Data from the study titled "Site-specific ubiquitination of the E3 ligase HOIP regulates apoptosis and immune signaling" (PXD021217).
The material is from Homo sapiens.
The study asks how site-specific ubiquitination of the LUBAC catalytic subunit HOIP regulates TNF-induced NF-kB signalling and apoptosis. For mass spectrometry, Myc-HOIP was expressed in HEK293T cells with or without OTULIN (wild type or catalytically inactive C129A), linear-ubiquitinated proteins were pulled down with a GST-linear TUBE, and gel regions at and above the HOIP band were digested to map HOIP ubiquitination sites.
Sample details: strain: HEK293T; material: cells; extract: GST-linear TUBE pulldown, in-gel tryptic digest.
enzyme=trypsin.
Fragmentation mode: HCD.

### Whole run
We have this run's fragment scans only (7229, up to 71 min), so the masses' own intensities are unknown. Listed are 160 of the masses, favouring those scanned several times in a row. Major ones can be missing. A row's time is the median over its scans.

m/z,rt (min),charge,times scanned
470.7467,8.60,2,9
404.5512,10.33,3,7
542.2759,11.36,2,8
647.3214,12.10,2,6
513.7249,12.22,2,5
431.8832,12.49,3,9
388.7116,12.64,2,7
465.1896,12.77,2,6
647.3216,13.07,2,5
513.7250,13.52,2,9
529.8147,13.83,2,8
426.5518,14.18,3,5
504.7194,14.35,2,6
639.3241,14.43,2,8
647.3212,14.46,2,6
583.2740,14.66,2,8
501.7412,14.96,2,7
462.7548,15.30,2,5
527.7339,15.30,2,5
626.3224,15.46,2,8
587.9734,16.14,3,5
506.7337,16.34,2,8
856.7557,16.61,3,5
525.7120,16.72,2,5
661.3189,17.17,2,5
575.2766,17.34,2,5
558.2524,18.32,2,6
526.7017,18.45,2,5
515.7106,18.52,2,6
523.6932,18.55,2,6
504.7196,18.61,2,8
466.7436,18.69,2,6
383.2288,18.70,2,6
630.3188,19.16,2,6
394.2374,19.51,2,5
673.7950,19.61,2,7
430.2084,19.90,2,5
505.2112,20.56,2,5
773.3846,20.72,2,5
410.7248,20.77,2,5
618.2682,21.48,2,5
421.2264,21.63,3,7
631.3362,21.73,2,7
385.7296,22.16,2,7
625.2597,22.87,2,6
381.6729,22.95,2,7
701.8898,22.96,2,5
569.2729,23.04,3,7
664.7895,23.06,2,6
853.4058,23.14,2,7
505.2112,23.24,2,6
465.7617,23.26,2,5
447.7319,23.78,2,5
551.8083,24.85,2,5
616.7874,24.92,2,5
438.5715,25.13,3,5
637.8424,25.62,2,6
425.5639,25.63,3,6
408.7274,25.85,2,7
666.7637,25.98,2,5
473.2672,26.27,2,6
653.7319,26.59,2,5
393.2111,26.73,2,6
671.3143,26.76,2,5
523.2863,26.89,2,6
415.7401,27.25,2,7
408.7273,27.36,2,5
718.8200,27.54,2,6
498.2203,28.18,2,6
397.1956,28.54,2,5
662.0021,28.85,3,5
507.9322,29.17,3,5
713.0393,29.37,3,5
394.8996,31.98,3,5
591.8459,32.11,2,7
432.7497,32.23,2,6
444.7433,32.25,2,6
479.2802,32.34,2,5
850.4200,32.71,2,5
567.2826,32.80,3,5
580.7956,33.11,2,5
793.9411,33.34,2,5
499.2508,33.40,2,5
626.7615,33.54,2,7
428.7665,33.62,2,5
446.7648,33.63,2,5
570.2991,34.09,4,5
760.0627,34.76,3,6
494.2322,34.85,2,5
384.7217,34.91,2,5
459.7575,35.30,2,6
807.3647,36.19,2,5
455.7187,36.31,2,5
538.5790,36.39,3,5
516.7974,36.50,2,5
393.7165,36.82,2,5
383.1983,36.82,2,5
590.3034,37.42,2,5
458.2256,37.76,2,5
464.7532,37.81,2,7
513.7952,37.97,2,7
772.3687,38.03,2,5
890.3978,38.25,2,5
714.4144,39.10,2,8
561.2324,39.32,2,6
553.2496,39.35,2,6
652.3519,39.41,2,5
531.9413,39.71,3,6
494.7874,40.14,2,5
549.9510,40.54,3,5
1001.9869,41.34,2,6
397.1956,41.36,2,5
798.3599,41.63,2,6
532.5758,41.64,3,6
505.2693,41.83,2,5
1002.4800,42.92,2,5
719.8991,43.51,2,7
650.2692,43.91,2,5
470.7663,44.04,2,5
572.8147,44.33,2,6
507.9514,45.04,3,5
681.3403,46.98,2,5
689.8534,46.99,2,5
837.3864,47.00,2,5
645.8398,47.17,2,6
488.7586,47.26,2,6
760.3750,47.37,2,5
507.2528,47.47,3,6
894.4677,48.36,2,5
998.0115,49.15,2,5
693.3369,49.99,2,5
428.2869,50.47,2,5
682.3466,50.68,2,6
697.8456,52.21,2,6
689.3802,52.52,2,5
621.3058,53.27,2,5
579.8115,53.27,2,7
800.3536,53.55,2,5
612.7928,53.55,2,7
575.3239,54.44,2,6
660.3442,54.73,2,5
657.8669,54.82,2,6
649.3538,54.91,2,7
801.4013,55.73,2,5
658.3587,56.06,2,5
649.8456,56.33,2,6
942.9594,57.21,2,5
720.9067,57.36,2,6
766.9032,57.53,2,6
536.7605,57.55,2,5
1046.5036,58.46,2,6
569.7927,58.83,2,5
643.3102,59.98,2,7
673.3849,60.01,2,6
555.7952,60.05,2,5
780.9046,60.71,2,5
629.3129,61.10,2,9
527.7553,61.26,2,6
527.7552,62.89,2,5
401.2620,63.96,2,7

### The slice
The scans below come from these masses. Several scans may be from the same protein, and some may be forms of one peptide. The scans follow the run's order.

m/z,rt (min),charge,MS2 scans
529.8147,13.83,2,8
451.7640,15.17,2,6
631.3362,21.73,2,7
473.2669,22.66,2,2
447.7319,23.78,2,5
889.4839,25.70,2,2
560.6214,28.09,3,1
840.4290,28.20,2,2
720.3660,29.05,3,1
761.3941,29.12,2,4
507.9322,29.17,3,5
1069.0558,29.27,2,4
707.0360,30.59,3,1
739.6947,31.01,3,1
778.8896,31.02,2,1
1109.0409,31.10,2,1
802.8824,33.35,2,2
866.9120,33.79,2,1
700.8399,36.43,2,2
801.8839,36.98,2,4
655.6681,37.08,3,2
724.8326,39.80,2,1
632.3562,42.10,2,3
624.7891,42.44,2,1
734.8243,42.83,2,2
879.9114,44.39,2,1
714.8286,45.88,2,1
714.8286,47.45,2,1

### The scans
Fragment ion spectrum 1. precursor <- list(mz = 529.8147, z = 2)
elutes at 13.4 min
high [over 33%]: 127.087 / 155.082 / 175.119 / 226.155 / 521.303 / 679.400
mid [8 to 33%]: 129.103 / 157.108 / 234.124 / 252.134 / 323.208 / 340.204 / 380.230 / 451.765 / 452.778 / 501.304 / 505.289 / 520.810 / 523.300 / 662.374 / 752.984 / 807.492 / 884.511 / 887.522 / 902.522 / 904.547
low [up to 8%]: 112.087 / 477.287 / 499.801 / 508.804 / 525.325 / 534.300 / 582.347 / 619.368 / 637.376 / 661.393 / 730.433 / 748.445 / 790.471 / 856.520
Best candidate: GPPKPGPPRR, 0.99
Protein: E3 ubiquitin-protein ligase RNF31 (RNF31, Q96EP0)
Peaks accounted for: y6 = 679.40; b2 = 155.08; a2 = 127.09; y1 = 175.12; internal PK = 226.16; parent-NH3 2+ = 521.30; y8 = 904.55; y6-NH3 = 662.37; parent-H2O 2+ = 520.81; b9 = 884.51; b3 = 252.13; b4 = 380.23; internal PGPPR = 505.29; internal PPK = 323.21; b3-H2O = 234.12; y8 2+ = 452.78; y9 2+ = 501.30; y7 = 807.49; y6 2+ = 340.20; y8-NH3 = 887.52; y1-H2O = 157.11; imm. R-NH3 = 112.09; y5 = 582.35; y4 = 525.33; a9 = 856.52; b6 = 534.30; y7-NH3 = 790.47; b5 = 477.29

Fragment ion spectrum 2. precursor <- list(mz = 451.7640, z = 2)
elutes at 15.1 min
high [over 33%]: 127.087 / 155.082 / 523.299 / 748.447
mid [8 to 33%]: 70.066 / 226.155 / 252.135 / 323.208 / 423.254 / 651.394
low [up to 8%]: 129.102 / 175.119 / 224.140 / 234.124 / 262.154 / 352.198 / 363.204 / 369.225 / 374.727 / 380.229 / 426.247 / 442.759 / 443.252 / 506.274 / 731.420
Compared with scan 1, the neutral mass is about 156.10 Da lighter. The peaks in common include that scan's b2, b3, b4 and y1. Shifted by that mass, divided by the ion's charge: scan 1's y4 to 369.23 (y3 here), y5 to 426.25 (y4 here), y6 to 523.30 (y5 here), y6 2+ to 262.15 (y5 2+ here), y7 to 651.39 (y6 here).
Best candidate: GPPKPGPPR, 0.99
Protein: E3 ubiquitin-protein ligase RNF31 (RNF31, Q96EP0)
Peaks accounted for: y5 = 523.30; a2 = 127.09; b2 = 155.08; y7 = 748.45; internal PK = 226.16; imm. P = 70.07; b3 = 252.14; y8 2+ = 423.25; y6 = 651.39; internal PPK = 323.21; b4 = 380.23; b3-H2O = 234.12; y4 = 426.25; y7 2+ = 374.73; y3 = 369.23; a3 = 224.14; parent-H2O 2+ = 442.76; y1 = 175.12; y5-NH3 = 506.27; parent-NH3 2+ = 443.25; y7-NH3 = 731.42; y5 2+ = 262.15; b4-NH3 = 363.20; y3-NH3 = 352.20

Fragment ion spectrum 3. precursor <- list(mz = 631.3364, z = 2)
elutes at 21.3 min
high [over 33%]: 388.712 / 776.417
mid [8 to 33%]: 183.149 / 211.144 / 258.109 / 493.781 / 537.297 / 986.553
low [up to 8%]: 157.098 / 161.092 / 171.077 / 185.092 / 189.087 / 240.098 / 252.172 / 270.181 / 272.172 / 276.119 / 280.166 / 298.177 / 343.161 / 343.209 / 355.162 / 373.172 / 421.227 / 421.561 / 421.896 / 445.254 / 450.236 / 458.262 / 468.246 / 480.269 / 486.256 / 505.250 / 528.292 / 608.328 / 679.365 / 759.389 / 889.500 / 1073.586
Best candidate: TSSPIPAQHAPR, 0.99
Protein: E3 ubiquitin-protein ligase RNF31 (RNF31, Q96EP0)
Peaks accounted for: y7 = 776.42; y7 2+ = 388.71; y9 = 986.55; internal PI-CO = 183.15; y9 2+ = 493.78; y10 2+ = 537.30; b3-H2O = 258.11; internal PI = 211.14; b2-H2O = 171.08; b4 = 373.17; y2 = 272.17; b4-H2O = 355.16; y10-H2O 2+ = 528.29; internal SP = 185.09; y8 = 889.50; y4 = 480.27; internal SPI-H2O = 280.17; y10 = 1073.59; y3 = 343.21; internal SPI = 298.18; b2 = 189.09; y5 = 608.33; b5 = 486.26; a5 = 458.26; a2 = 161.09; y6 = 679.37; b5-H2O = 468.25; internal PAQHA = 505.25; b3 = 276.12; y8 2+ = 445.25; y7-NH3 = 759.39; internal SP-CO = 157.10

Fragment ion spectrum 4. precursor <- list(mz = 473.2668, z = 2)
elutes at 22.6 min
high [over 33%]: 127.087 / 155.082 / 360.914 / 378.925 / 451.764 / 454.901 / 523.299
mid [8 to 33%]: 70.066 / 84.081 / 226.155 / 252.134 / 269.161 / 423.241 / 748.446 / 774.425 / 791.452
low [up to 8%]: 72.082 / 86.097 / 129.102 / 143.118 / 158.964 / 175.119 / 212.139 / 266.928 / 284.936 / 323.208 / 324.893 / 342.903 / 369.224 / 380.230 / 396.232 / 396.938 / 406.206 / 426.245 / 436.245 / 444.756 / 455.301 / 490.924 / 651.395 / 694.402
Compared with scan 2, the neutral mass is about 43.01 Da heavier. The peaks in common include scan 2's b2, b3, y1, y3, y4 and y5. Shifted by that mass, divided by the ion's charge: scan 2's y6 to 694.40, y7 to 791.45, y7 2+ to 396.23, y8 2+ to 444.76.
Best candidate: GPPK(carb)PGPPR, 0.90
Protein: E3 ubiquitin-protein ligase RNF31 (RNF31, Q96EP0)
Peaks accounted for: y5 = 523.30; a2 = 127.09; b2 = 155.08; y7 = 791.45; imm. P = 70.07; y7-NH3 = 774.43; internal PK(carb) = 269.16; b3 = 252.13; y8 2+ = 444.76; y1 = 175.12; y4 = 426.25; y6 = 694.40; y7 2+ = 396.23; b4-NH3 = 406.21; y3 = 369.22; y8-NH3 2+ = 436.25

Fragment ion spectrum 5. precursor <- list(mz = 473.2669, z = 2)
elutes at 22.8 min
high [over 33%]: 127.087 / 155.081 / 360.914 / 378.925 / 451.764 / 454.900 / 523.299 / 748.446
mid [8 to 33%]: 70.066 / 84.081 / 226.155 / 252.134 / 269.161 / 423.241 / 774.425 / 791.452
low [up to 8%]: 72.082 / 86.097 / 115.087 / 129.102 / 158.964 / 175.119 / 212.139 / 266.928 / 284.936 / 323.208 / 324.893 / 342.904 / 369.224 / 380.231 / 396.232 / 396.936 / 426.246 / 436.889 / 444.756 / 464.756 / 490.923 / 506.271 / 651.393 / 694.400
Same precursor as scan 4 and at about the same time. Recurring here: that scan's y1, y3, y4, y5, y6, y7, y7 2+ and y8 2+.
Best candidate: GPPK(carb)PGPPR, 0.90
Protein: E3 ubiquitin-protein ligase RNF31 (RNF31, Q96EP0)
Peaks accounted for: y5 = 523.30; a2 = 127.09; b2 = 155.08; y7 = 791.45; imm. P = 70.07; internal PK(carb) = 269.16; y7-NH3 = 774.43; b3 = 252.13; y8 2+ = 444.76; y4 = 426.25; y1 = 175.12; y6 = 694.40; y7 2+ = 396.23; y3 = 369.22; y5-NH3 = 506.27; parent-NH3 2+ = 464.76

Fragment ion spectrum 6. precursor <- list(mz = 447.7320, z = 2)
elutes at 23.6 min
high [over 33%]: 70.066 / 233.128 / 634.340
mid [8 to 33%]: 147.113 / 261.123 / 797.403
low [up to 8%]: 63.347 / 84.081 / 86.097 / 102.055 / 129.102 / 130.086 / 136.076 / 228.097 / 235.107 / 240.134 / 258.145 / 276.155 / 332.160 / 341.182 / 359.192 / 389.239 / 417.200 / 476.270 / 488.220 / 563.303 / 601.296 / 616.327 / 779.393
Best candidate: PYASSLEK, 0.99
Protein: E3 ubiquitin-protein ligase RNF31 (RNF31, Q96EP0)
Peaks accounted for: imm. P = 70.07; a2 = 233.13; y6 = 634.34; y7 = 797.40; b2 = 261.12; y1 = 147.11; y5 = 563.30; y2 = 276.16; y1-H2O = 129.10; imm. Y = 136.08; y1-NH3 = 130.09; y2-H2O = 258.15; imm. K-NH3 = 84.08; b3 = 332.16; imm. E = 102.06; imm. L/I = 86.10; y4 = 476.27; y3 = 389.24; y6-H2O = 616.33; internal ASSL = 359.19; b6-H2O = 601.30; internal SSLE = 417.20; y7-H2O = 779.39; internal YA = 235.11

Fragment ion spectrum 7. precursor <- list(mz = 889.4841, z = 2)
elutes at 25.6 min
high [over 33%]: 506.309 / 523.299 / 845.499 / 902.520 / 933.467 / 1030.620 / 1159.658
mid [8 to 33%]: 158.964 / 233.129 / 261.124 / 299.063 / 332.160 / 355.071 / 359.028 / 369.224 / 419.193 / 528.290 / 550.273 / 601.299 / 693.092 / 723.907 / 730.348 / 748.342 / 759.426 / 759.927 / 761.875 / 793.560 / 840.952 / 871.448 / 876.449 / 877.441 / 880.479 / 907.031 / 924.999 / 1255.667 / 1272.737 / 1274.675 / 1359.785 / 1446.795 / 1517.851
Relative to scan 2, this peptide measures about 875.44 Da heavier. Shared peaks include that scan's y3 and y5. Moved by the same mass: scan 2's b4 to 1255.67 (b12 here).
Best candidate: PYASSLEKGPPKPGPPR, 0.99
Protein: E3 ubiquitin-protein ligase RNF31 (RNF31, Q96EP0)
Peaks accounted for: y9 = 902.52; y5 = 523.30; y8 = 845.50; b9 = 933.47; y10 = 1030.62; y11 = 1159.66; parent-H2O 2+ = 880.48; b8 = 876.45; b12 = 1255.67; y15 2+ isotope = 759.93; y15 2+ = 759.43; b3 = 332.16; a2 = 233.13; y16 2+ = 840.95; b2 = 261.12; y13 = 1359.79; y14 2+ = 723.91; y12 = 1272.74; b6-H2O = 601.30; b4 = 419.19; y15 = 1517.85; y14 = 1446.80; y3 = 369.22; b7-H2O = 730.35

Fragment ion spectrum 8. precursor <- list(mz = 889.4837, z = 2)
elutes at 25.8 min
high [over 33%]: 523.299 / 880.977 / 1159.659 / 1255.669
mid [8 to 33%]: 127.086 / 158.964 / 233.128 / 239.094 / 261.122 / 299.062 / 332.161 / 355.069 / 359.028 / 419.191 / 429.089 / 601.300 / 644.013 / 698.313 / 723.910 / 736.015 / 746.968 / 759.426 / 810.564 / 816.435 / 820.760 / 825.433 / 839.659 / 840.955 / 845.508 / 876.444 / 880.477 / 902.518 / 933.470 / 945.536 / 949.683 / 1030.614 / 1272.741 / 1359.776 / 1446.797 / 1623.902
Same precursor as scan 7 and at about the same time. The peaks in common include scan 7's y10, y11, y12, y13, y14, y14 2+, y15 2+ and y16 2+.
Best candidate: PYASSLEKGPPKPGPPR, 0.99
Protein: E3 ubiquitin-protein ligase RNF31 (RNF31, Q96EP0)
Peaks accounted for: y5 = 523.30; b12 = 1255.67; parent-NH3 2+ = 880.98; y11 = 1159.66; y15 2+ = 759.43; parent-H2O 2+ = 880.48; y9 = 902.52; a2 = 233.13; y14 2+ = 723.91; b3 = 332.16; y8 = 845.51; b2 = 261.12; y13 = 1359.78; y16 2+ = 840.96; y12 = 1272.74; b8 = 876.44; b4 = 419.19; y14 = 1446.80; b9 = 933.47; y10 = 1030.61; b6-H2O = 601.30

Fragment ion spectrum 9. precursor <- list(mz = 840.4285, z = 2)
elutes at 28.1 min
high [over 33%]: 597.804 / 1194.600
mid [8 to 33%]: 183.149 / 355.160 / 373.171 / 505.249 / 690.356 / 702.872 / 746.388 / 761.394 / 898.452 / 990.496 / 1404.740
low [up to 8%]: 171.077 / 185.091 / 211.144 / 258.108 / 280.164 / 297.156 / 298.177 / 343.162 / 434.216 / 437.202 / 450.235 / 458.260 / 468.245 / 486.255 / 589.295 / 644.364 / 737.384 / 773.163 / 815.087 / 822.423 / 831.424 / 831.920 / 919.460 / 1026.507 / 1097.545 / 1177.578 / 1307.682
Against scan 3, the neutral mass is about 418.18 Da heavier. Recurring here: that scan's b4 and b5. Shifted by that mass: that scan's y2 to 690.36 (y6 here), y3 to 761.39 (y7 here), y4 to 898.45 (y8 here), y5 to 1026.51 (y9 here), y6 to 1097.55 (y10 here).
Best candidate: TSSPIPAQHAPRPYAS, 0.99
Protein: E3 ubiquitin-protein ligase RNF31 (RNF31, Q96EP0)
Peaks accounted for: y11 = 1194.60; y11 2+ = 597.80; y6 = 690.36; y7 = 761.39; y8 = 898.45; y13 2+ = 702.87; internal PI-CO = 183.15; y14 2+ = 746.39; b4 = 373.17; y13 = 1404.74; b4-H2O = 355.16; b10 = 990.50; y9-NH3 2+ = 505.25; b3-H2O = 258.11; b5 = 486.26; a5 = 458.26; y9 = 1026.51; internal PAQ = 297.16; internal PI = 211.14; b5-H2O = 468.25; y10 = 1097.55; parent-NH3 2+ = 831.92; b9 = 919.46; y14-H2O 2+ = 737.38; parent-H2O 2+ = 831.42; internal SPI = 298.18; internal SP = 185.09; y12 = 1307.68; y11-NH3 2+ = 589.30; b2-H2O = 171.08; y11-NH3 = 1177.58; y4 = 437.20; internal PAQH = 434.22; internal SPI-H2O = 280.16

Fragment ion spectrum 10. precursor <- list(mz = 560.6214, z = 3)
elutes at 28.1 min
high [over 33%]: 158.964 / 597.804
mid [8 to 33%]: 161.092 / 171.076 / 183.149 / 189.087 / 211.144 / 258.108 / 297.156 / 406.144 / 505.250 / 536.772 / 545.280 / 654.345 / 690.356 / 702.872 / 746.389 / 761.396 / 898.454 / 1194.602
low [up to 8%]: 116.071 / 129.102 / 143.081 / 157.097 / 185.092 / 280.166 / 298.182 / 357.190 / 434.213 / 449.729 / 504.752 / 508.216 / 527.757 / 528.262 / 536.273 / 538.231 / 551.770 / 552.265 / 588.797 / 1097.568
The same neutral mass as scan 9, in a different charge state and at about the same time. The peaks in common include that scan's y6, y7, y8, y11, y11 2+, y13 2+ and y14 2+.
Best candidate: TSSPIPAQHAPRPYAS, 0.99
Protein: E3 ubiquitin-protein ligase RNF31 (RNF31, Q96EP0)
Peaks accounted for: y11 2+ = 597.80; y6 = 690.36; a2 = 161.09; y11 = 1194.60; internal PI-CO = 183.15; b2-H2O = 171.08; b2 = 189.09; y7 = 761.40; y14 2+ = 746.39; y8 = 898.45; y9-NH3 2+ = 505.25; b7 = 654.35; y13 2+ = 702.87; internal PI = 211.14; y5 2+ = 297.16; b3-H2O = 258.11; internal SP = 185.09; internal SP-CO = 157.10; internal PAQH = 434.21; y8 2+ = 449.73; y11-H2O 2+ = 588.80; y9-H2O 2+ = 504.75

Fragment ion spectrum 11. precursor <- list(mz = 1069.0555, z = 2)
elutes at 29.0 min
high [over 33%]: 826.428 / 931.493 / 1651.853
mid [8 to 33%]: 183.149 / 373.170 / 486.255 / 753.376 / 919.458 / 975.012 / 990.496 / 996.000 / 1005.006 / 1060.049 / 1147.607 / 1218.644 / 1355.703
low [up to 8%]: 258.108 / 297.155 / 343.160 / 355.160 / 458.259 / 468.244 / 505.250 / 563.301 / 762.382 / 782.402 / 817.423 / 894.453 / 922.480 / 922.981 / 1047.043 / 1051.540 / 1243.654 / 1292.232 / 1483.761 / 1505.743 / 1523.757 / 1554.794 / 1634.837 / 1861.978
Compared with scan 9, this peptide measures about 457.25 Da heavier. The peaks in common include scan 9's b4, b5, b9 and b10. Shifted by that mass: scan 9's y4 to 894.45 (y8 here), y6 to 1147.61 (y10 here), y7 to 1218.64 (y11 here), y8 to 1355.70 (y12 here), y9 to 1483.76 (y13 here).
Best candidate: TSSPIPAQHAPRPYASSLEK, 0.99
Protein: E3 ubiquitin-protein ligase RNF31 (RNF31, Q96EP0)
Peaks accounted for: y15 2+ = 826.43; y15 = 1651.85; y10 = 1147.61; parent-H2O 2+ = 1060.05; b19 2+ = 996.00; y12 = 1355.70; y11 = 1218.64; y18 2+ = 975.01; b10 = 990.50; b9 = 919.46; b4 = 373.17; b5 = 486.26; y13 = 1483.76; y15-H2O 2+ = 817.42; b4-H2O = 355.16; y4-H2O = 458.26; y8 = 894.45; b5-H2O = 468.24; b18-H2O 2+ isotope = 922.98; b12 = 1243.65; y14 = 1554.79; internal PAQ = 297.16; y5 = 563.30; b18-H2O 2+ = 922.48; internal PAQHA = 505.25; b3-H2O = 258.11; y15-NH3 = 1634.84; b8 = 782.40

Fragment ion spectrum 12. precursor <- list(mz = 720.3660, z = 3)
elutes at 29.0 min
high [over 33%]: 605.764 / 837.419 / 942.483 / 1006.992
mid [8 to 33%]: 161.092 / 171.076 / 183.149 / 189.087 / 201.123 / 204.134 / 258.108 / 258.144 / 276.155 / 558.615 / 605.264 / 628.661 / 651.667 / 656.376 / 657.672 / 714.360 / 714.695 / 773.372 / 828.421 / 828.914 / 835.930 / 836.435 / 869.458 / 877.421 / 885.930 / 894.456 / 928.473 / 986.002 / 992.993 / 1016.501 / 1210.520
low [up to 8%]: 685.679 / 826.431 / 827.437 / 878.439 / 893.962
Best candidate: unidentified

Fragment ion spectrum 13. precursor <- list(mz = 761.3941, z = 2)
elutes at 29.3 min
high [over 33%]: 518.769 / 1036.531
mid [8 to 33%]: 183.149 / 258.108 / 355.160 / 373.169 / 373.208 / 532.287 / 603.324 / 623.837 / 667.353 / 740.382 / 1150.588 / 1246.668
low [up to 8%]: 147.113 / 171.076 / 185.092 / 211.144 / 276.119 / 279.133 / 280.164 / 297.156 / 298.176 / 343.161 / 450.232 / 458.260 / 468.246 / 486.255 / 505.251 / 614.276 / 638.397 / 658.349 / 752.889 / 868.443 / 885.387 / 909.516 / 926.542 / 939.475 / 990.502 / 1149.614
Compared with scan 10, the neutral mass is about 158.07 Da lighter. Moved by the same mass, divided by the ion's charge: scan 10's y6 to 532.29 (y4 here), y7 to 603.32 (y5 here), y8 to 740.38 (y6 here), y11 to 1036.53 (y9 here), y11 2+ to 518.77 (y9 2+ here).
Best candidate: TSSPIPAQHAPRPY, 0.99
Protein: E3 ubiquitin-protein ligase RNF31 (RNF31, Q96EP0)
Peaks accounted for: y9 = 1036.53; y9 2+ = 518.77; y4 = 532.29; internal PI-CO = 183.15; y6 = 740.38; y11 2+ = 623.84; y5 = 603.32; y12 2+ = 667.35; y11 = 1246.67; b4 = 373.17; b4-H2O = 355.16; b3-H2O = 258.11; internal PI = 211.14; b5 = 486.26; a5 = 458.26; b5-H2O = 468.25; y7 = 868.44; b2-H2O = 171.08; internal PAQ = 297.16; internal SP = 185.09; internal SPI = 298.18; y8 = 939.48; y10 = 1149.61; internal PAQHA = 505.25; b10 = 990.50; y2 = 279.13; y12-H2O 2+ = 658.35; b3 = 276.12; internal SPI-H2O = 280.16

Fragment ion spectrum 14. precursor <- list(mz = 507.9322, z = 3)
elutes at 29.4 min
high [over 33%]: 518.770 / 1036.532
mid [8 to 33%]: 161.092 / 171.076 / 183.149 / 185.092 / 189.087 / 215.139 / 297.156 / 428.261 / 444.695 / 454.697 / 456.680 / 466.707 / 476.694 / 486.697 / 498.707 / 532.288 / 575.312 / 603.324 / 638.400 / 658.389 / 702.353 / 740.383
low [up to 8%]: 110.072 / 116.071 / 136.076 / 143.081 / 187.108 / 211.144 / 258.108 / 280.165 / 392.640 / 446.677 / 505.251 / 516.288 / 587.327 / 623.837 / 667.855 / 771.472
The same neutral mass as scan 13, at another charge and at about the same time. The peaks in common include scan 13's y4, y5, y6, y9, y9 2+ and y11 2+.
Best candidate: TSSPIPAQHAPRPY, 0.99
Protein: E3 ubiquitin-protein ligase RNF31 (RNF31, Q96EP0)
Peaks accounted for: y9 2+ = 518.77; y9 = 1036.53; y4 = 532.29; a2 = 161.09; internal PI-CO = 183.15; y13-NH3 2+ = 702.35; b2-H2O = 171.08; y5 = 603.32; y6 = 740.38; b2 = 189.09; y10 2+ = 575.31; internal PAQ = 297.16; internal SP = 185.09; internal PI = 211.14; imm. H = 110.07; internal PAQHA = 505.25; y11 2+ = 623.84; b3-H2O = 258.11; imm. Y = 136.08

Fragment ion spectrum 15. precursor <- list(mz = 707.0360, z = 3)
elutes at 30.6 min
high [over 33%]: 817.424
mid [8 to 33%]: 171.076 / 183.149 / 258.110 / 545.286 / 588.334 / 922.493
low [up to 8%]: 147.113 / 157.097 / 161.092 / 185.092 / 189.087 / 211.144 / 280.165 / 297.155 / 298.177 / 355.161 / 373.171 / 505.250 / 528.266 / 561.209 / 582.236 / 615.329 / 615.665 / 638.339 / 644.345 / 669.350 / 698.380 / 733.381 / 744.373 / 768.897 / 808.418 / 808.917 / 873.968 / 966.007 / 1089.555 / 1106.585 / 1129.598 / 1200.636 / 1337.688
Best candidate: TSSPIPAQHAPRPYASS(-h2o)LEK, 0.35 or TSSPIPAQHAPRPYAS(-h2o)SLEK, 0.30 or TSSPIPAQHAPRPYASSLE(-h2o)K, 0.25
Protein: E3 ubiquitin-protein ligase RNF31 (RNF31, Q96EP0)
Peaks accounted for (top candidate): y15 2+ = 817.42; internal PI-CO = 183.15; b2-H2O = 171.08; b3-H2O = 258.11; y18 3+ = 644.35; y18 2+ = 966.01; a2 = 161.09; y10 = 1129.60; y15-NH3 2+ = 808.92; y16 2+ = 873.97; internal SPI-H2O = 280.17; internal SP = 185.09; internal PI = 211.14; b2 = 189.09; y17 3+ isotope = 615.67; internal PAQHA = 505.25; y14 2+ = 768.90; y15-H2O 2+ = 808.42; y17 3+ = 615.33; internal SPI = 298.18; y1 = 147.11; y5-NH3 = 528.27; internal PAQ = 297.16; y11 = 1200.64; b4-H2O = 355.16; y12 2+ = 669.35; b4 = 373.17; y13 2+ = 733.38; y12 = 1337.69; internal SP-CO = 157.10

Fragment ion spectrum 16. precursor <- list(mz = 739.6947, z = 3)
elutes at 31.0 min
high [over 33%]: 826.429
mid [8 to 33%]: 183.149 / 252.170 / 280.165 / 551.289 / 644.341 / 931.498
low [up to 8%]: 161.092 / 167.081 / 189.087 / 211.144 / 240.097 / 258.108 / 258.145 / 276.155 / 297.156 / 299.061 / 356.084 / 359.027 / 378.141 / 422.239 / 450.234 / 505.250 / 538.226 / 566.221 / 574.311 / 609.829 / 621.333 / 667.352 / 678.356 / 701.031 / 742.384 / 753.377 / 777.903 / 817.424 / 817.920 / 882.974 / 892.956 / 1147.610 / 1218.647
Compared with scan 11, the neutral mass is about 79.97 Da heavier. The peaks in common include that scan's y10, y11 and y15 2+. Shifted by that mass: scan 11's b5 to 566.22.
Best candidate: TSS(ph)PIPAQHAPRPYASSLEK, 0.95
Protein: E3 ubiquitin-protein ligase RNF31 (RNF31, Q96EP0)
Peaks accounted for: y15 2+ = 826.43; y17 2+ = 931.50; internal PI-CO = 183.15; a5 = 538.23; y15-NH3 2+ = 817.92; y17 3+ = 621.33; b2 = 189.09; y15-H2O 2+ = 817.42; y10 = 1147.61; y16 2+ = 882.97; b3 = 356.08; y12 2+ = 678.36; y14 2+ = 777.90; internal PAQHA = 505.25; y13 2+ = 742.38; y11 2+ = 609.83; y2 = 276.16; internal PI = 211.14; y2-H2O = 258.15; internal S(ph)PI = 378.14; y10 2+ = 574.31; b5 = 566.22; b3-H3PO4 = 258.11; internal PAQ = 297.16; y11 = 1218.65; a2 = 161.09

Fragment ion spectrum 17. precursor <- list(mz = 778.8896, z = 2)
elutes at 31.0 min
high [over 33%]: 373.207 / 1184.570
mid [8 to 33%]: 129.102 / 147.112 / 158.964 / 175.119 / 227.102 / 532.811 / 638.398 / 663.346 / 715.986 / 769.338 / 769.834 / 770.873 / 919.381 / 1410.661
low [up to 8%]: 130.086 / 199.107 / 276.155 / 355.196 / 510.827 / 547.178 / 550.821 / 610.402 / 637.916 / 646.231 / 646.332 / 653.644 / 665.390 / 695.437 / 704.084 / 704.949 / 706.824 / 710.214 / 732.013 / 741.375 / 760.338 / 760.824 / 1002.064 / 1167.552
Best candidate: RLSAPLPSSCGDPEK, 0.90
Protein: E3 ubiquitin-protein ligase RNF31 (RNF31, Q96EP0)
Peaks accounted for: b12 = 1184.57; y3 = 373.21; b6 = 638.40; y1 = 147.11; internal PE = 227.10; y9 = 919.38; b14 = 1410.66; y1-H2O = 129.10; y1-NH3 = 130.09; y2 = 276.16; a6 = 610.40; b12-NH3 = 1167.55; internal PE-CO = 199.11; y3-H2O = 355.20; internal PSSCGD = 547.18

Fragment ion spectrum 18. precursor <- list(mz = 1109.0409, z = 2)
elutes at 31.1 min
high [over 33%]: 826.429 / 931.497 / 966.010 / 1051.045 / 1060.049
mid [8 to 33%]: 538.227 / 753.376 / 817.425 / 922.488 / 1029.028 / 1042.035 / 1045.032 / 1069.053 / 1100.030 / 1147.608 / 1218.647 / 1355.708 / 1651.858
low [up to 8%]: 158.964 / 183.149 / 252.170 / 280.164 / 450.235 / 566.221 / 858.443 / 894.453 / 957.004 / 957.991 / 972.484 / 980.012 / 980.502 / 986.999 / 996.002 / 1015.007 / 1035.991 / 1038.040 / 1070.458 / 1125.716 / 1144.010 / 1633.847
The same neutral mass as scan 16, in a different charge state and at about the same time. The peaks in common include scan 16's b5, y10, y11, y15 2+ and y17 2+.
Best candidate: TSS(ph)PIPAQHAPRPYASSLEK, 0.90
Protein: E3 ubiquitin-protein ligase RNF31 (RNF31, Q96EP0)
Peaks accounted for: parent-H3PO4 2+ = 1060.05; y15 2+ = 826.43; y17 2+ = 931.50; y18-H3PO4 2+ = 966.01; y15 = 1651.86; y10 = 1147.61; y15-H2O 2+ = 817.43; y11 = 1218.65; y12 = 1355.71; parent-H2O 2+ = 1100.03; a5 = 538.23; b19 2+ = 1035.99; b19-H3PO4 2+ = 987.00; y15-H2O = 1633.85; b5 = 566.22; y8 = 894.45; b10 = 1070.46; y18 2+ = 1015.01; b10-H3PO4 = 972.48

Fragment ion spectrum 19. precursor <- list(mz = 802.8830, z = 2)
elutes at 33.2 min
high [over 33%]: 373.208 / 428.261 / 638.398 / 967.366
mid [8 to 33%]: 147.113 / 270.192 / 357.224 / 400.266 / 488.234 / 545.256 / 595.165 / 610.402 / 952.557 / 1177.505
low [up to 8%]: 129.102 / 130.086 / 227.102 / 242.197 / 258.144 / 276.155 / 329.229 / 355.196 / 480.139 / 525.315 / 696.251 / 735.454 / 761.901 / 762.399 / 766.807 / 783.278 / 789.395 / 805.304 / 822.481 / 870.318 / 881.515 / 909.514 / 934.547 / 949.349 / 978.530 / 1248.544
Best candidate: RLSAPLPSSC[+47.9847]GDPEK, 0.40 or something else, 0.60
Protein: E3 ubiquitin-protein ligase RNF31 (RNF31, Q96EP0), if the peptide is right
Peaks accounted for: b6 = 638.40; y3 = 373.21; y9 = 967.37; b4 = 428.26; a6 = 610.40; y5 = 545.26; b3 = 357.22; b2 = 270.19; a4 = 400.27; y11 = 1177.51; y1 = 147.11; internal PSSC[+47.9847]GD = 595.17; y4 = 488.23; internal PE = 227.10; b9 = 909.51; b8 = 822.48; y3-H2O = 355.20; y2 = 276.16; y6 = 696.25; y1-NH3 = 130.09; a2 = 242.20; y1-H2O = 129.10; y12 = 1248.54; y7 = 783.28; y9-H2O = 949.35; b7 = 735.45; b5 = 525.32; a9 = 881.52; y8 = 870.32; internal PSSC[+47.9847]G = 480.14; y2-H2O = 258.14; a3 = 329.23

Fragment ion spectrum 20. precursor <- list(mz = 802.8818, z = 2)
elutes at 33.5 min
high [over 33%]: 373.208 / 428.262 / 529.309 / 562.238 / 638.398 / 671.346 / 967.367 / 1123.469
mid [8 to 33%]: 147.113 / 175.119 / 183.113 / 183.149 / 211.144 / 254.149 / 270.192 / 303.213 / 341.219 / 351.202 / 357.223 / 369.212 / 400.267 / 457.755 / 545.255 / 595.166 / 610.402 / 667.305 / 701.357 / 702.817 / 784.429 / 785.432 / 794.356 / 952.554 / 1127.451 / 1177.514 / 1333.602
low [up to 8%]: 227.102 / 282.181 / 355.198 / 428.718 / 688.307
Best candidate: RLSAPLPSSC[+47.9847]GDPEK, 0.35 or something else, 0.65
Protein: E3 ubiquitin-protein ligase RNF31 (RNF31, Q96EP0), if the peptide is right
Peaks accounted for: b6 = 638.40; y3 = 373.21; y9 = 967.37; b4 = 428.26; a6 = 610.40; internal PSSC[+47.9847]GD = 595.17; y5 = 545.26; b3 = 357.22; internal LSAP = 369.21; y1 = 147.11; y11 = 1177.51; a4 = 400.27; b2 = 270.19; y3-H2O = 355.20; internal APL = 282.18

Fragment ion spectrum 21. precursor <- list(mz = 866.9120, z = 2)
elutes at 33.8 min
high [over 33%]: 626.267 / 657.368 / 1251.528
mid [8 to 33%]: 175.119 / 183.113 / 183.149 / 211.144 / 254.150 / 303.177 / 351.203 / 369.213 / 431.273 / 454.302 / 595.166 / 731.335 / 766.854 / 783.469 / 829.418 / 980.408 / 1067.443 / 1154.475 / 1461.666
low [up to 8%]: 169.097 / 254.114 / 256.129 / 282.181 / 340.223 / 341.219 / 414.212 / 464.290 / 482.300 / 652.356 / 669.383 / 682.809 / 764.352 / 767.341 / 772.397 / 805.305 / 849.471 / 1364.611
Best candidate: LSAPLPSSC[+47.9847]GDPEKQR, 0.40 or something else, 0.60
Protein: E3 ubiquitin-protein ligase RNF31 (RNF31, Q96EP0), if the peptide is right
Peaks accounted for: y11 = 1251.53; y11 2+ = 626.27; y5 = 657.37; internal PL-CO = 183.15; y13 2+ = 731.34; internal PL = 211.14; b4 = 369.21; b4-H2O = 351.20; internal PSSC[+47.9847]GD = 595.17; y2 = 303.18; y14 2+ = 766.85; a5 = 454.30; b2-H2O = 183.11; b3-H2O = 254.15; y13 = 1461.67; y7 = 829.42; y1 = 175.12; y3 = 431.27; y9 = 1067.44; y10 = 1154.48; y8 = 980.41; b5 = 482.30; internal AP = 169.10; b5-H2O = 464.29; y12 = 1364.61; y6 = 772.40; y12 2+ = 682.81; internal APL = 282.18; a4 = 341.22; internal SAP = 256.13

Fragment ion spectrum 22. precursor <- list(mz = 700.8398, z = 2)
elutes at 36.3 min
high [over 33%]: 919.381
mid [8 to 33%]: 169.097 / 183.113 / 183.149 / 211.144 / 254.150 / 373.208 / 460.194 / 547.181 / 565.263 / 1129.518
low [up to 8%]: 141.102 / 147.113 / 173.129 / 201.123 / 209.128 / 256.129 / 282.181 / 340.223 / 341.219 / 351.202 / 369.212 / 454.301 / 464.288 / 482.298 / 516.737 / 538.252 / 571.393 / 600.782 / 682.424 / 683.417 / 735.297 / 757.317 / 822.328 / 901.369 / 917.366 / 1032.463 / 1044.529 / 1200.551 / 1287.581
Relative to scan 17, this peptide measures about 156.10 Da lighter. Shared peaks include that scan's y1, y3 and y9. Moved by the same mass: that scan's b6 to 482.30 (b5 here).
Best candidate: LSAPLPSSCGDPEK, 0.90
Protein: E3 ubiquitin-protein ligase RNF31 (RNF31, Q96EP0)
Peaks accounted for: y9 = 919.38; y9 2+ = 460.19; internal PL-CO = 183.15; y11 = 1129.52; internal PL = 211.14; y3 = 373.21; b2-H2O = 183.11; b3-H2O = 254.15; internal PSSCGD = 547.18; internal AP = 169.10; y11 2+ = 565.26; y10 = 1032.46; b4 = 369.21; b4-H2O = 351.20; y12 2+ = 600.78; y8 = 822.33; b2 = 201.12; internal APL = 282.18; y7 = 735.30; a5 = 454.30; y9-H2O = 901.37; y10 2+ = 516.74; a2 = 173.13; y1 = 147.11; y12 = 1200.55; b5-H2O = 464.29; b5 = 482.30; internal SAP = 256.13; y13 = 1287.58; a4 = 341.22; internal AP-CO = 141.10

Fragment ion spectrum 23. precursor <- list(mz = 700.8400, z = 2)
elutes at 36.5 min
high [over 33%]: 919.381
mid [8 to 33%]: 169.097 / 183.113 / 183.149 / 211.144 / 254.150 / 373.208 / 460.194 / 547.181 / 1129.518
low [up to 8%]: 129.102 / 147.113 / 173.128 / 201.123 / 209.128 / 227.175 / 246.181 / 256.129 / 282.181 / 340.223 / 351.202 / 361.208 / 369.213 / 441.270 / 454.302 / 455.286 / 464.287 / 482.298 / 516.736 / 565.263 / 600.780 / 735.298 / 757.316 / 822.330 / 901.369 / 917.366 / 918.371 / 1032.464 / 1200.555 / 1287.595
Same precursor as scan 22 and at about the same time. Recurring here: scan 22's y9 2+, y10, y10 2+, y11, y11 2+, y12, y12 2+ and y13.
Best candidate: LSAPLPSSCGDPEK, 0.90
Protein: E3 ubiquitin-protein ligase RNF31 (RNF31, Q96EP0)
Peaks accounted for: y9 = 919.38; internal PL-CO = 183.15; y9 2+ = 460.19; y11 = 1129.52; internal PL = 211.14; y3 = 373.21; b2-H2O = 183.11; b3-H2O = 254.15; internal PSSCGD = 547.18; internal AP = 169.10; y11 2+ = 565.26; y10 = 1032.46; b4-H2O = 351.20; y8 = 822.33; b4 = 369.21; b2 = 201.12; y12 2+ = 600.78; internal APL = 282.18; a5 = 454.30; y7 = 735.30; y1 = 147.11; y12 = 1200.56; a2 = 173.13; y13 = 1287.60; y9-H2O = 901.37; internal SAP = 256.13; y10 2+ = 516.74; b5-H2O = 464.29; b5 = 482.30; y1-H2O = 129.10

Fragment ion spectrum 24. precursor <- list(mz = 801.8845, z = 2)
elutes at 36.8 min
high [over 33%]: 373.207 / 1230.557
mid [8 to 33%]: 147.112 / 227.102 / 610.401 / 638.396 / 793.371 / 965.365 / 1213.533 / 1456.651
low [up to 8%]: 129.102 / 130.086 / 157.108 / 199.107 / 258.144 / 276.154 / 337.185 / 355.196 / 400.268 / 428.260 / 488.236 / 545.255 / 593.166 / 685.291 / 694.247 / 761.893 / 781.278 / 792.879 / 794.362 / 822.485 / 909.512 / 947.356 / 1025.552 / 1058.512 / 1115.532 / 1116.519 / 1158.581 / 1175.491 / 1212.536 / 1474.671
Against scan 17, this peptide measures about 45.99 Da heavier. The peaks in common include scan 17's b6, y1, y2 and y3. Moved by the same mass: scan 17's b12 to 1230.56, b14 to 1456.65, y9 to 965.37.
Best candidate: RLSAPLPSSC[+45.9877]GDPEK, 0.90
Protein: E3 ubiquitin-protein ligase RNF31 (RNF31, Q96EP0)
Peaks accounted for: b12 = 1230.56; y3 = 373.21; b6 = 638.40; y1 = 147.11; internal PE = 227.10; y9 = 965.37; b14 = 1456.65; parent-NH3 2+ = 793.37; b12-NH3 = 1213.53; a6 = 610.40; y1-NH3 = 130.09; y1-H2O = 129.10; internal PSSC[+45.9877]GD = 593.17; y2 = 276.15; b4 = 428.26; parent-H2O 2+ = 792.88; internal PE-CO = 199.11; y3-H2O = 355.20; y2-H2O = 258.14; b11 = 1115.53; b8 = 822.49; y7 = 781.28; y5 = 545.26; b10 = 1058.51; b9 = 909.51; y6 = 694.25; b12-H2O = 1212.54; y4 = 488.24; a4 = 400.27; y9-H2O = 947.36

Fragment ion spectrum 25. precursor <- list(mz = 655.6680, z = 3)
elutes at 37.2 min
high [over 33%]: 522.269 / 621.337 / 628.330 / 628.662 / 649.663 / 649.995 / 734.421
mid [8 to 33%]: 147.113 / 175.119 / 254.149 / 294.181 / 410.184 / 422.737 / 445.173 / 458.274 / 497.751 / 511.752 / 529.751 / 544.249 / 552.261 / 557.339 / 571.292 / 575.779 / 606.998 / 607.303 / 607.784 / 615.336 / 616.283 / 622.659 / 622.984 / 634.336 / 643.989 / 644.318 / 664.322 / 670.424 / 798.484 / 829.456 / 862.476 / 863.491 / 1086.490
Best candidate: QDKM(ox)REEGLQLVSM(ox)IR, 0.90
Protein: E3 ubiquitin-protein ligase RNF31 (RNF31, Q96EP0)
Peaks accounted for: parent-NH3 3+ = 650.00; parent-H2O 3+ = 649.66; y5 = 621.34; y4 = 522.27; y6 = 734.42; y5-CH4SO = 557.34; y6-CH4SO = 670.42; y7 = 862.48; y7-CH4SO = 798.48; y4-CH4SO = 458.27; y1 = 175.12; b9 2+ = 552.26; parent-CH4SO 3+ = 634.34; b11-NH3 2+ = 664.32; b10 2+ = 616.28; y7-H2O 2+ = 422.74; b9-NH3 = 1086.49

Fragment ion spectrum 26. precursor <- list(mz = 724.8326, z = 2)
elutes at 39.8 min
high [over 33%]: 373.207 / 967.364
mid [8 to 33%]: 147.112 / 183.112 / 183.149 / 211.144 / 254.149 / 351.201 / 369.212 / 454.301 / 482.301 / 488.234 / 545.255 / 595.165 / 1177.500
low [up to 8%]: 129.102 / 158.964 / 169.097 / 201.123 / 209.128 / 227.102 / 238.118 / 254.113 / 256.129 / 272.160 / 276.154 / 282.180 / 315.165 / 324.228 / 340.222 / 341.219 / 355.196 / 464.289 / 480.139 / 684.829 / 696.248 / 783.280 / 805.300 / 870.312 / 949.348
Best candidate: LSAPLPSSC[+47.9847]GDPEK, 0.40 or something else, 0.60
Protein: E3 ubiquitin-protein ligase RNF31 (RNF31, Q96EP0), if the peptide is right
Peaks accounted for: y3 = 373.21; y9 = 967.36; b2-H2O = 183.11; internal PSSC[+47.9847]GD = 595.17; internal PL-CO = 183.15; y5 = 545.26; b3-H2O = 254.15; internal PL = 211.14; b4-H2O = 351.20; b4 = 369.21; y11 = 1177.50; y4 = 488.23; y1 = 147.11; b5-H2O = 464.29; internal PSSC[+47.9847]G = 480.14; internal PE = 227.10; internal AP = 169.10; internal APL = 282.18; b2 = 201.12; internal SAP-H2O = 238.12; y3-H2O = 355.20; a4 = 341.22; y6 = 696.25; y7 = 783.28; internal SAP = 256.13; y9-H2O = 949.35; y8 = 870.31; y2 = 276.15; y1-H2O = 129.10; b3 = 272.16

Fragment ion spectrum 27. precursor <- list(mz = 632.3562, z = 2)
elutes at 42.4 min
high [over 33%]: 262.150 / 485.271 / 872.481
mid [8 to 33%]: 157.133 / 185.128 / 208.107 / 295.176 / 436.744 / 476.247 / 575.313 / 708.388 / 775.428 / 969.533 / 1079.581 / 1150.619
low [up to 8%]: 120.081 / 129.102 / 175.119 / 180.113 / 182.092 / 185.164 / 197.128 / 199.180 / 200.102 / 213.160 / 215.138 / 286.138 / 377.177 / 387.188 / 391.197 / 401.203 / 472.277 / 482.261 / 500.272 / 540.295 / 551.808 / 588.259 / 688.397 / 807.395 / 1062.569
Best candidate: unassigned

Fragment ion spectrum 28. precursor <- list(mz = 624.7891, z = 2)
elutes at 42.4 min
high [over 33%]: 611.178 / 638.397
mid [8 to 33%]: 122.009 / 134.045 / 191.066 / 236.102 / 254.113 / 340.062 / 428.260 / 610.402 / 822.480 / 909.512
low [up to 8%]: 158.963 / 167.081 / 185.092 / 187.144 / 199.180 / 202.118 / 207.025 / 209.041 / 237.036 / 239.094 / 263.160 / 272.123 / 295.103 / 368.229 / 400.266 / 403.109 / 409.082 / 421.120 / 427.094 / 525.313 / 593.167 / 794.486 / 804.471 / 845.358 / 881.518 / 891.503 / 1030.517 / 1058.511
Against scan 24, the neutral mass is about 354.19 Da lighter. The peaks in common include that scan's b4, b6, b8, b9 and b10. Shifted by that mass: scan 24's y4 to 134.05 (y1 here), y5 to 191.07 (y2 here), y6 to 340.06 (y3 here), y7 to 427.09 (y4 here), y9 to 611.18 (y6 here).
Best candidate: RLSAPLPSSC[+45.9877]GD, 0.90
Protein: E3 ubiquitin-protein ligase RNF31 (RNF31, Q96EP0)
Peaks accounted for: b6 = 638.40; y6 = 611.18; a6 = 610.40; y2 = 191.07; b9 = 909.51; internal PSS-H2O = 254.11; b4 = 428.26; b8 = 822.48; y1 = 134.05; y3 = 340.06; b9-H2O = 891.50; internal C[+45.9877]G = 207.03; a9 = 881.52; internal SC[+45.9877] = 237.04; b10 = 1058.51; internal PS = 185.09; y4 = 427.09; internal SC[+45.9877]-CO = 209.04; internal PSS = 272.12; a8 = 794.49; internal PS-H2O = 167.08; y6-H2O = 593.17; b7 2+ = 368.23; a4 = 400.27; a10 = 1030.52; b8-H2O = 804.47; internal PSSC[+45.9877] = 421.12; b5 = 525.31; y4-H2O = 409.08

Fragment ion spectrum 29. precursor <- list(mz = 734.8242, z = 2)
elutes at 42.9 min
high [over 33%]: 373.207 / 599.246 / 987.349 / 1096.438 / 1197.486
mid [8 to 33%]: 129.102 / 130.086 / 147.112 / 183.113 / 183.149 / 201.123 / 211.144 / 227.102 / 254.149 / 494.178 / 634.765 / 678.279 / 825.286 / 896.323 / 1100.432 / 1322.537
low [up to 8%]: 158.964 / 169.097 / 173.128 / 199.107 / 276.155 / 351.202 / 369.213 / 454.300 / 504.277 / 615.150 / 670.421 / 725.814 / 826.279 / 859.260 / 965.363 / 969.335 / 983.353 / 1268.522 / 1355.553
Best candidate: LSAPLPSSC(mmts)GDPEK plus a sodium ion in place of a proton (+21.982 Da), site not determined, 0.40 or something else, 0.60
Protein: E3 ubiquitin-protein ligase RNF31 (RNF31, Q96EP0), if the peptide is right
Peaks accounted for: y3 = 373.21; b11 = 1096.44; y9 = 987.35; y11 = 1197.49; y11 2+ = 599.25; y1 = 147.11; b2-H2O = 183.11; b3-H2O = 254.15; internal PL-CO = 183.15; y12 2+ = 634.77; internal PE = 227.10; internal PL = 211.14; y9 2+ = 494.18; b2 = 201.12; y13 2+ = 678.28; y1-NH3 = 130.09; y1-H2O = 129.10; y10 = 1100.43; b13 = 1322.54; internal AP = 169.10; y2 = 276.16; b4 = 369.21; parent-H2O 2+ = 725.81; internal PSSC[+45.9877]GD[+21.9819] = 615.15; a2 = 173.13; y9-H2O = 969.34; y12 = 1268.52; b4-H2O = 351.20; y13 = 1355.55; internal PE-CO = 199.11

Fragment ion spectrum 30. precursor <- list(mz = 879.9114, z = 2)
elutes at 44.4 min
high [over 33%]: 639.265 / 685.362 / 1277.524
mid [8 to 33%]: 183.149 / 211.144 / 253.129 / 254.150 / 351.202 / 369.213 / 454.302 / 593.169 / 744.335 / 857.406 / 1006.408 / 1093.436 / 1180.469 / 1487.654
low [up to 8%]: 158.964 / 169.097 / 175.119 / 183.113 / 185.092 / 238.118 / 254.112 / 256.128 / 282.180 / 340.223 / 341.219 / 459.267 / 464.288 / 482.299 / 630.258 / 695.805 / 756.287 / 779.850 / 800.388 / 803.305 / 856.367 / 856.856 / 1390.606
Best candidate: LSAPLPSSC[+45.9877]GDPEK[+27.9949]QR, 0.40 or something else, 0.60
Protein: E3 ubiquitin-protein ligase RNF31 (RNF31, Q96EP0), if the peptide is right
Peaks accounted for: y11 = 1277.52; y5 = 685.36; y11 2+ = 639.27; internal PL-CO = 183.15; internal PL = 211.14; y9 = 1093.44; internal PSSC[+45.9877]GD = 593.17; b4 = 369.21; b4-H2O = 351.20; y13 2+ = 744.34; y10 = 1180.47; y7 = 857.41; y13 = 1487.65; b3-H2O = 254.15; y8 = 1006.41; a5 = 454.30; y14 2+ = 779.85; b2-H2O = 183.11; y1 = 175.12; y12 = 1390.61; internal AP = 169.10; b5 = 482.30; b5-H2O = 464.29; y3 = 459.27; a4 = 341.22; internal APL = 282.18; y12 2+ = 695.81; internal PS = 185.09; internal SAP = 256.13; y11-H2O 2+ = 630.26; internal SAP-H2O = 238.12; y6 = 800.39

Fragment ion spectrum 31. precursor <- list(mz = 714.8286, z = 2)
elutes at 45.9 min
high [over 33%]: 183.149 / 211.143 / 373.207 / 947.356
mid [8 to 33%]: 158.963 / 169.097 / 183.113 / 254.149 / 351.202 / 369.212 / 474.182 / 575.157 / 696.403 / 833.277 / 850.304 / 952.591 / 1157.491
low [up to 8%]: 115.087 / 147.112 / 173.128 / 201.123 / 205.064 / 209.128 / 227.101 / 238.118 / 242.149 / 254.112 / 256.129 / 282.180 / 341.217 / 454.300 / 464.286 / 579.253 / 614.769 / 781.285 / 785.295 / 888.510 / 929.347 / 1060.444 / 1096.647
Best candidate: LSAPLPS[-18.0106]SC[+45.9877]GDPEK, 0.35 or something else, 0.65
Protein: E3 ubiquitin-protein ligase RNF31 (RNF31, Q96EP0), if the peptide is right
Peaks accounted for: y9 = 947.36; internal PL-CO = 183.15; y3 = 373.21; internal PL = 211.14; b2-H2O = 183.11; y8 = 850.30; y9 2+ = 474.18; y11 = 1157.49; internal PS[-18.0106]SC[+45.9877]GD = 575.16; b3-H2O = 254.15; y8-NH3 = 833.28; internal AP = 169.10; b4 = 369.21; b4-H2O = 351.20; y7 = 781.29; internal APL = 282.18; b2 = 201.12; y10 = 1060.44; a2 = 173.13; y1 = 147.11; internal PE = 227.10; b5-H2O = 464.29; internal SAP = 256.13; internal SAP-H2O = 238.12; y11 2+ = 579.25; y12 2+ = 614.77; a4 = 341.22; internal PS[-18.0106]S = 254.11; y9-H2O = 929.35

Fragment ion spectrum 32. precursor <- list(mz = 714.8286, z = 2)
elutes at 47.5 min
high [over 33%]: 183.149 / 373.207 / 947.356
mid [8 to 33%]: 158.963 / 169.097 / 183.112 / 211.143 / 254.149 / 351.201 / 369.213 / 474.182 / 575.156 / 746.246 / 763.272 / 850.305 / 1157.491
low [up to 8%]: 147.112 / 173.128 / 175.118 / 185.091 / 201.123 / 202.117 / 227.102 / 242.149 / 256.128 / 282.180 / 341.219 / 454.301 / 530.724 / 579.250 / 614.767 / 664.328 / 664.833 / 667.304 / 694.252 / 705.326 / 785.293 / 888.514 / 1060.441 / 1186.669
Best candidate: LSAPLPSS[-18.0106]C[+45.9877]GDPEK, 0.35 or something else, 0.65
Protein: E3 ubiquitin-protein ligase RNF31 (RNF31, Q96EP0), if the peptide is right
Peaks accounted for: y9 = 947.36; internal PL-CO = 183.15; y3 = 373.21; internal PL = 211.14; y9 2+ = 474.18; b2-H2O = 183.11; y7 = 763.27; y11 = 1157.49; internal PSS[-18.0106]C[+45.9877]GD = 575.16; y7-NH3 = 746.25; b3-H2O = 254.15; internal AP = 169.10; b4-H2O = 351.20; b4 = 369.21; y8 = 850.31; internal PS = 185.09; internal APL = 282.18; y10 = 1060.44; b2 = 201.12; y1 = 147.11; y6 = 694.25; y11 2+ = 579.25; a2 = 173.13; y12 2+ = 614.77; internal SAP = 256.13; a4 = 341.22; y10 2+ = 530.72; internal PE = 227.10

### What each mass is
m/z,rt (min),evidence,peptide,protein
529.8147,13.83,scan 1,GPPKPGPPRR,RNF31
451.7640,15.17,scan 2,GPPKPGPPR,RNF31
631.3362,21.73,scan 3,TSSPIPAQHAPR,RNF31
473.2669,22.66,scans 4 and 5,GPPK(carb)PGPPR,RNF31
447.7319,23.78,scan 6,PYASSLEK,RNF31
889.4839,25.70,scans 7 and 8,PYASSLEKGPPKPGPPR,RNF31
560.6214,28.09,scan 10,TSSPIPAQHAPRPYAS,RNF31
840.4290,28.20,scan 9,TSSPIPAQHAPRPYAS,RNF31
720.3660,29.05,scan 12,not assigned,-
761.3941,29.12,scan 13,TSSPIPAQHAPRPY,RNF31
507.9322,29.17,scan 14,TSSPIPAQHAPRPY,RNF31
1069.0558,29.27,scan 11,TSSPIPAQHAPRPYASSLEK,RNF31
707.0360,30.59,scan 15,TSSPIPAQHAPRPYASS(-h2o)LEK (site uncertain),RNF31
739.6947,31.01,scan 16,TSS(ph)PIPAQHAPRPYASSLEK,RNF31
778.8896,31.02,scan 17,RLSAPLPSSCGDPEK,RNF31
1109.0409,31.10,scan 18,TSS(ph)PIPAQHAPRPYASSLEK,RNF31
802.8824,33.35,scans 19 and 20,RLSAPLPSSC[+47.9847]GDPEK (only a guess),"RNF31, if the peptide is right"
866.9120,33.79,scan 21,LSAPLPSSC[+47.9847]GDPEKQR (only a guess),"RNF31, if the peptide is right"
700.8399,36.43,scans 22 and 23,LSAPLPSSCGDPEK,RNF31
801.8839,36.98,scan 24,RLSAPLPSSC[+45.9877]GDPEK,RNF31
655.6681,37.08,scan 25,QDKM(ox)REEGLQLVSM(ox)IR,RNF31
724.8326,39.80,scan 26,LSAPLPSSC[+47.9847]GDPEK (only a guess),"RNF31, if the peptide is right"
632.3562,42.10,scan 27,not assigned,-
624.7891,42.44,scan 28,RLSAPLPSSC[+45.9877]GD,RNF31
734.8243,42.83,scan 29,LSAPLPSSC(mmts)GDPEK with a sodium ion in place of a proton (+21.982 Da) (unlocalised) (only a guess),"RNF31, if the peptide is right"
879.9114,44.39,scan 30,LSAPLPSSC[+45.9877]GDPEK[+27.9949]QR (only a guess),"RNF31, if the peptide is right"
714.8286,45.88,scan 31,LSAPLPS[-18.0106]SC[+45.9877]GDPEK (only a guess),"RNF31, if the peptide is right"
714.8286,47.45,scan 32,LSAPLPSS[-18.0106]C[+45.9877]GDPEK (only a guess),"RNF31, if the peptide is right"

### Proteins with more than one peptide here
- Scans 1, 2, 3, 4, 5, 6, 7, 8, 9, 10, 11, 13, 14, 15, 16, 17, 18, 22, 23, 24, 25 and 28: 12 peptides of E3 ubiquitin-protein ligase RNF31 (RNF31, Q96EP0). These scans cover residues 435-478 and 481-496 of its 1072 residues. Scans 19, 20, 21, 26, 29, 30, 31 and 32 may belong here too.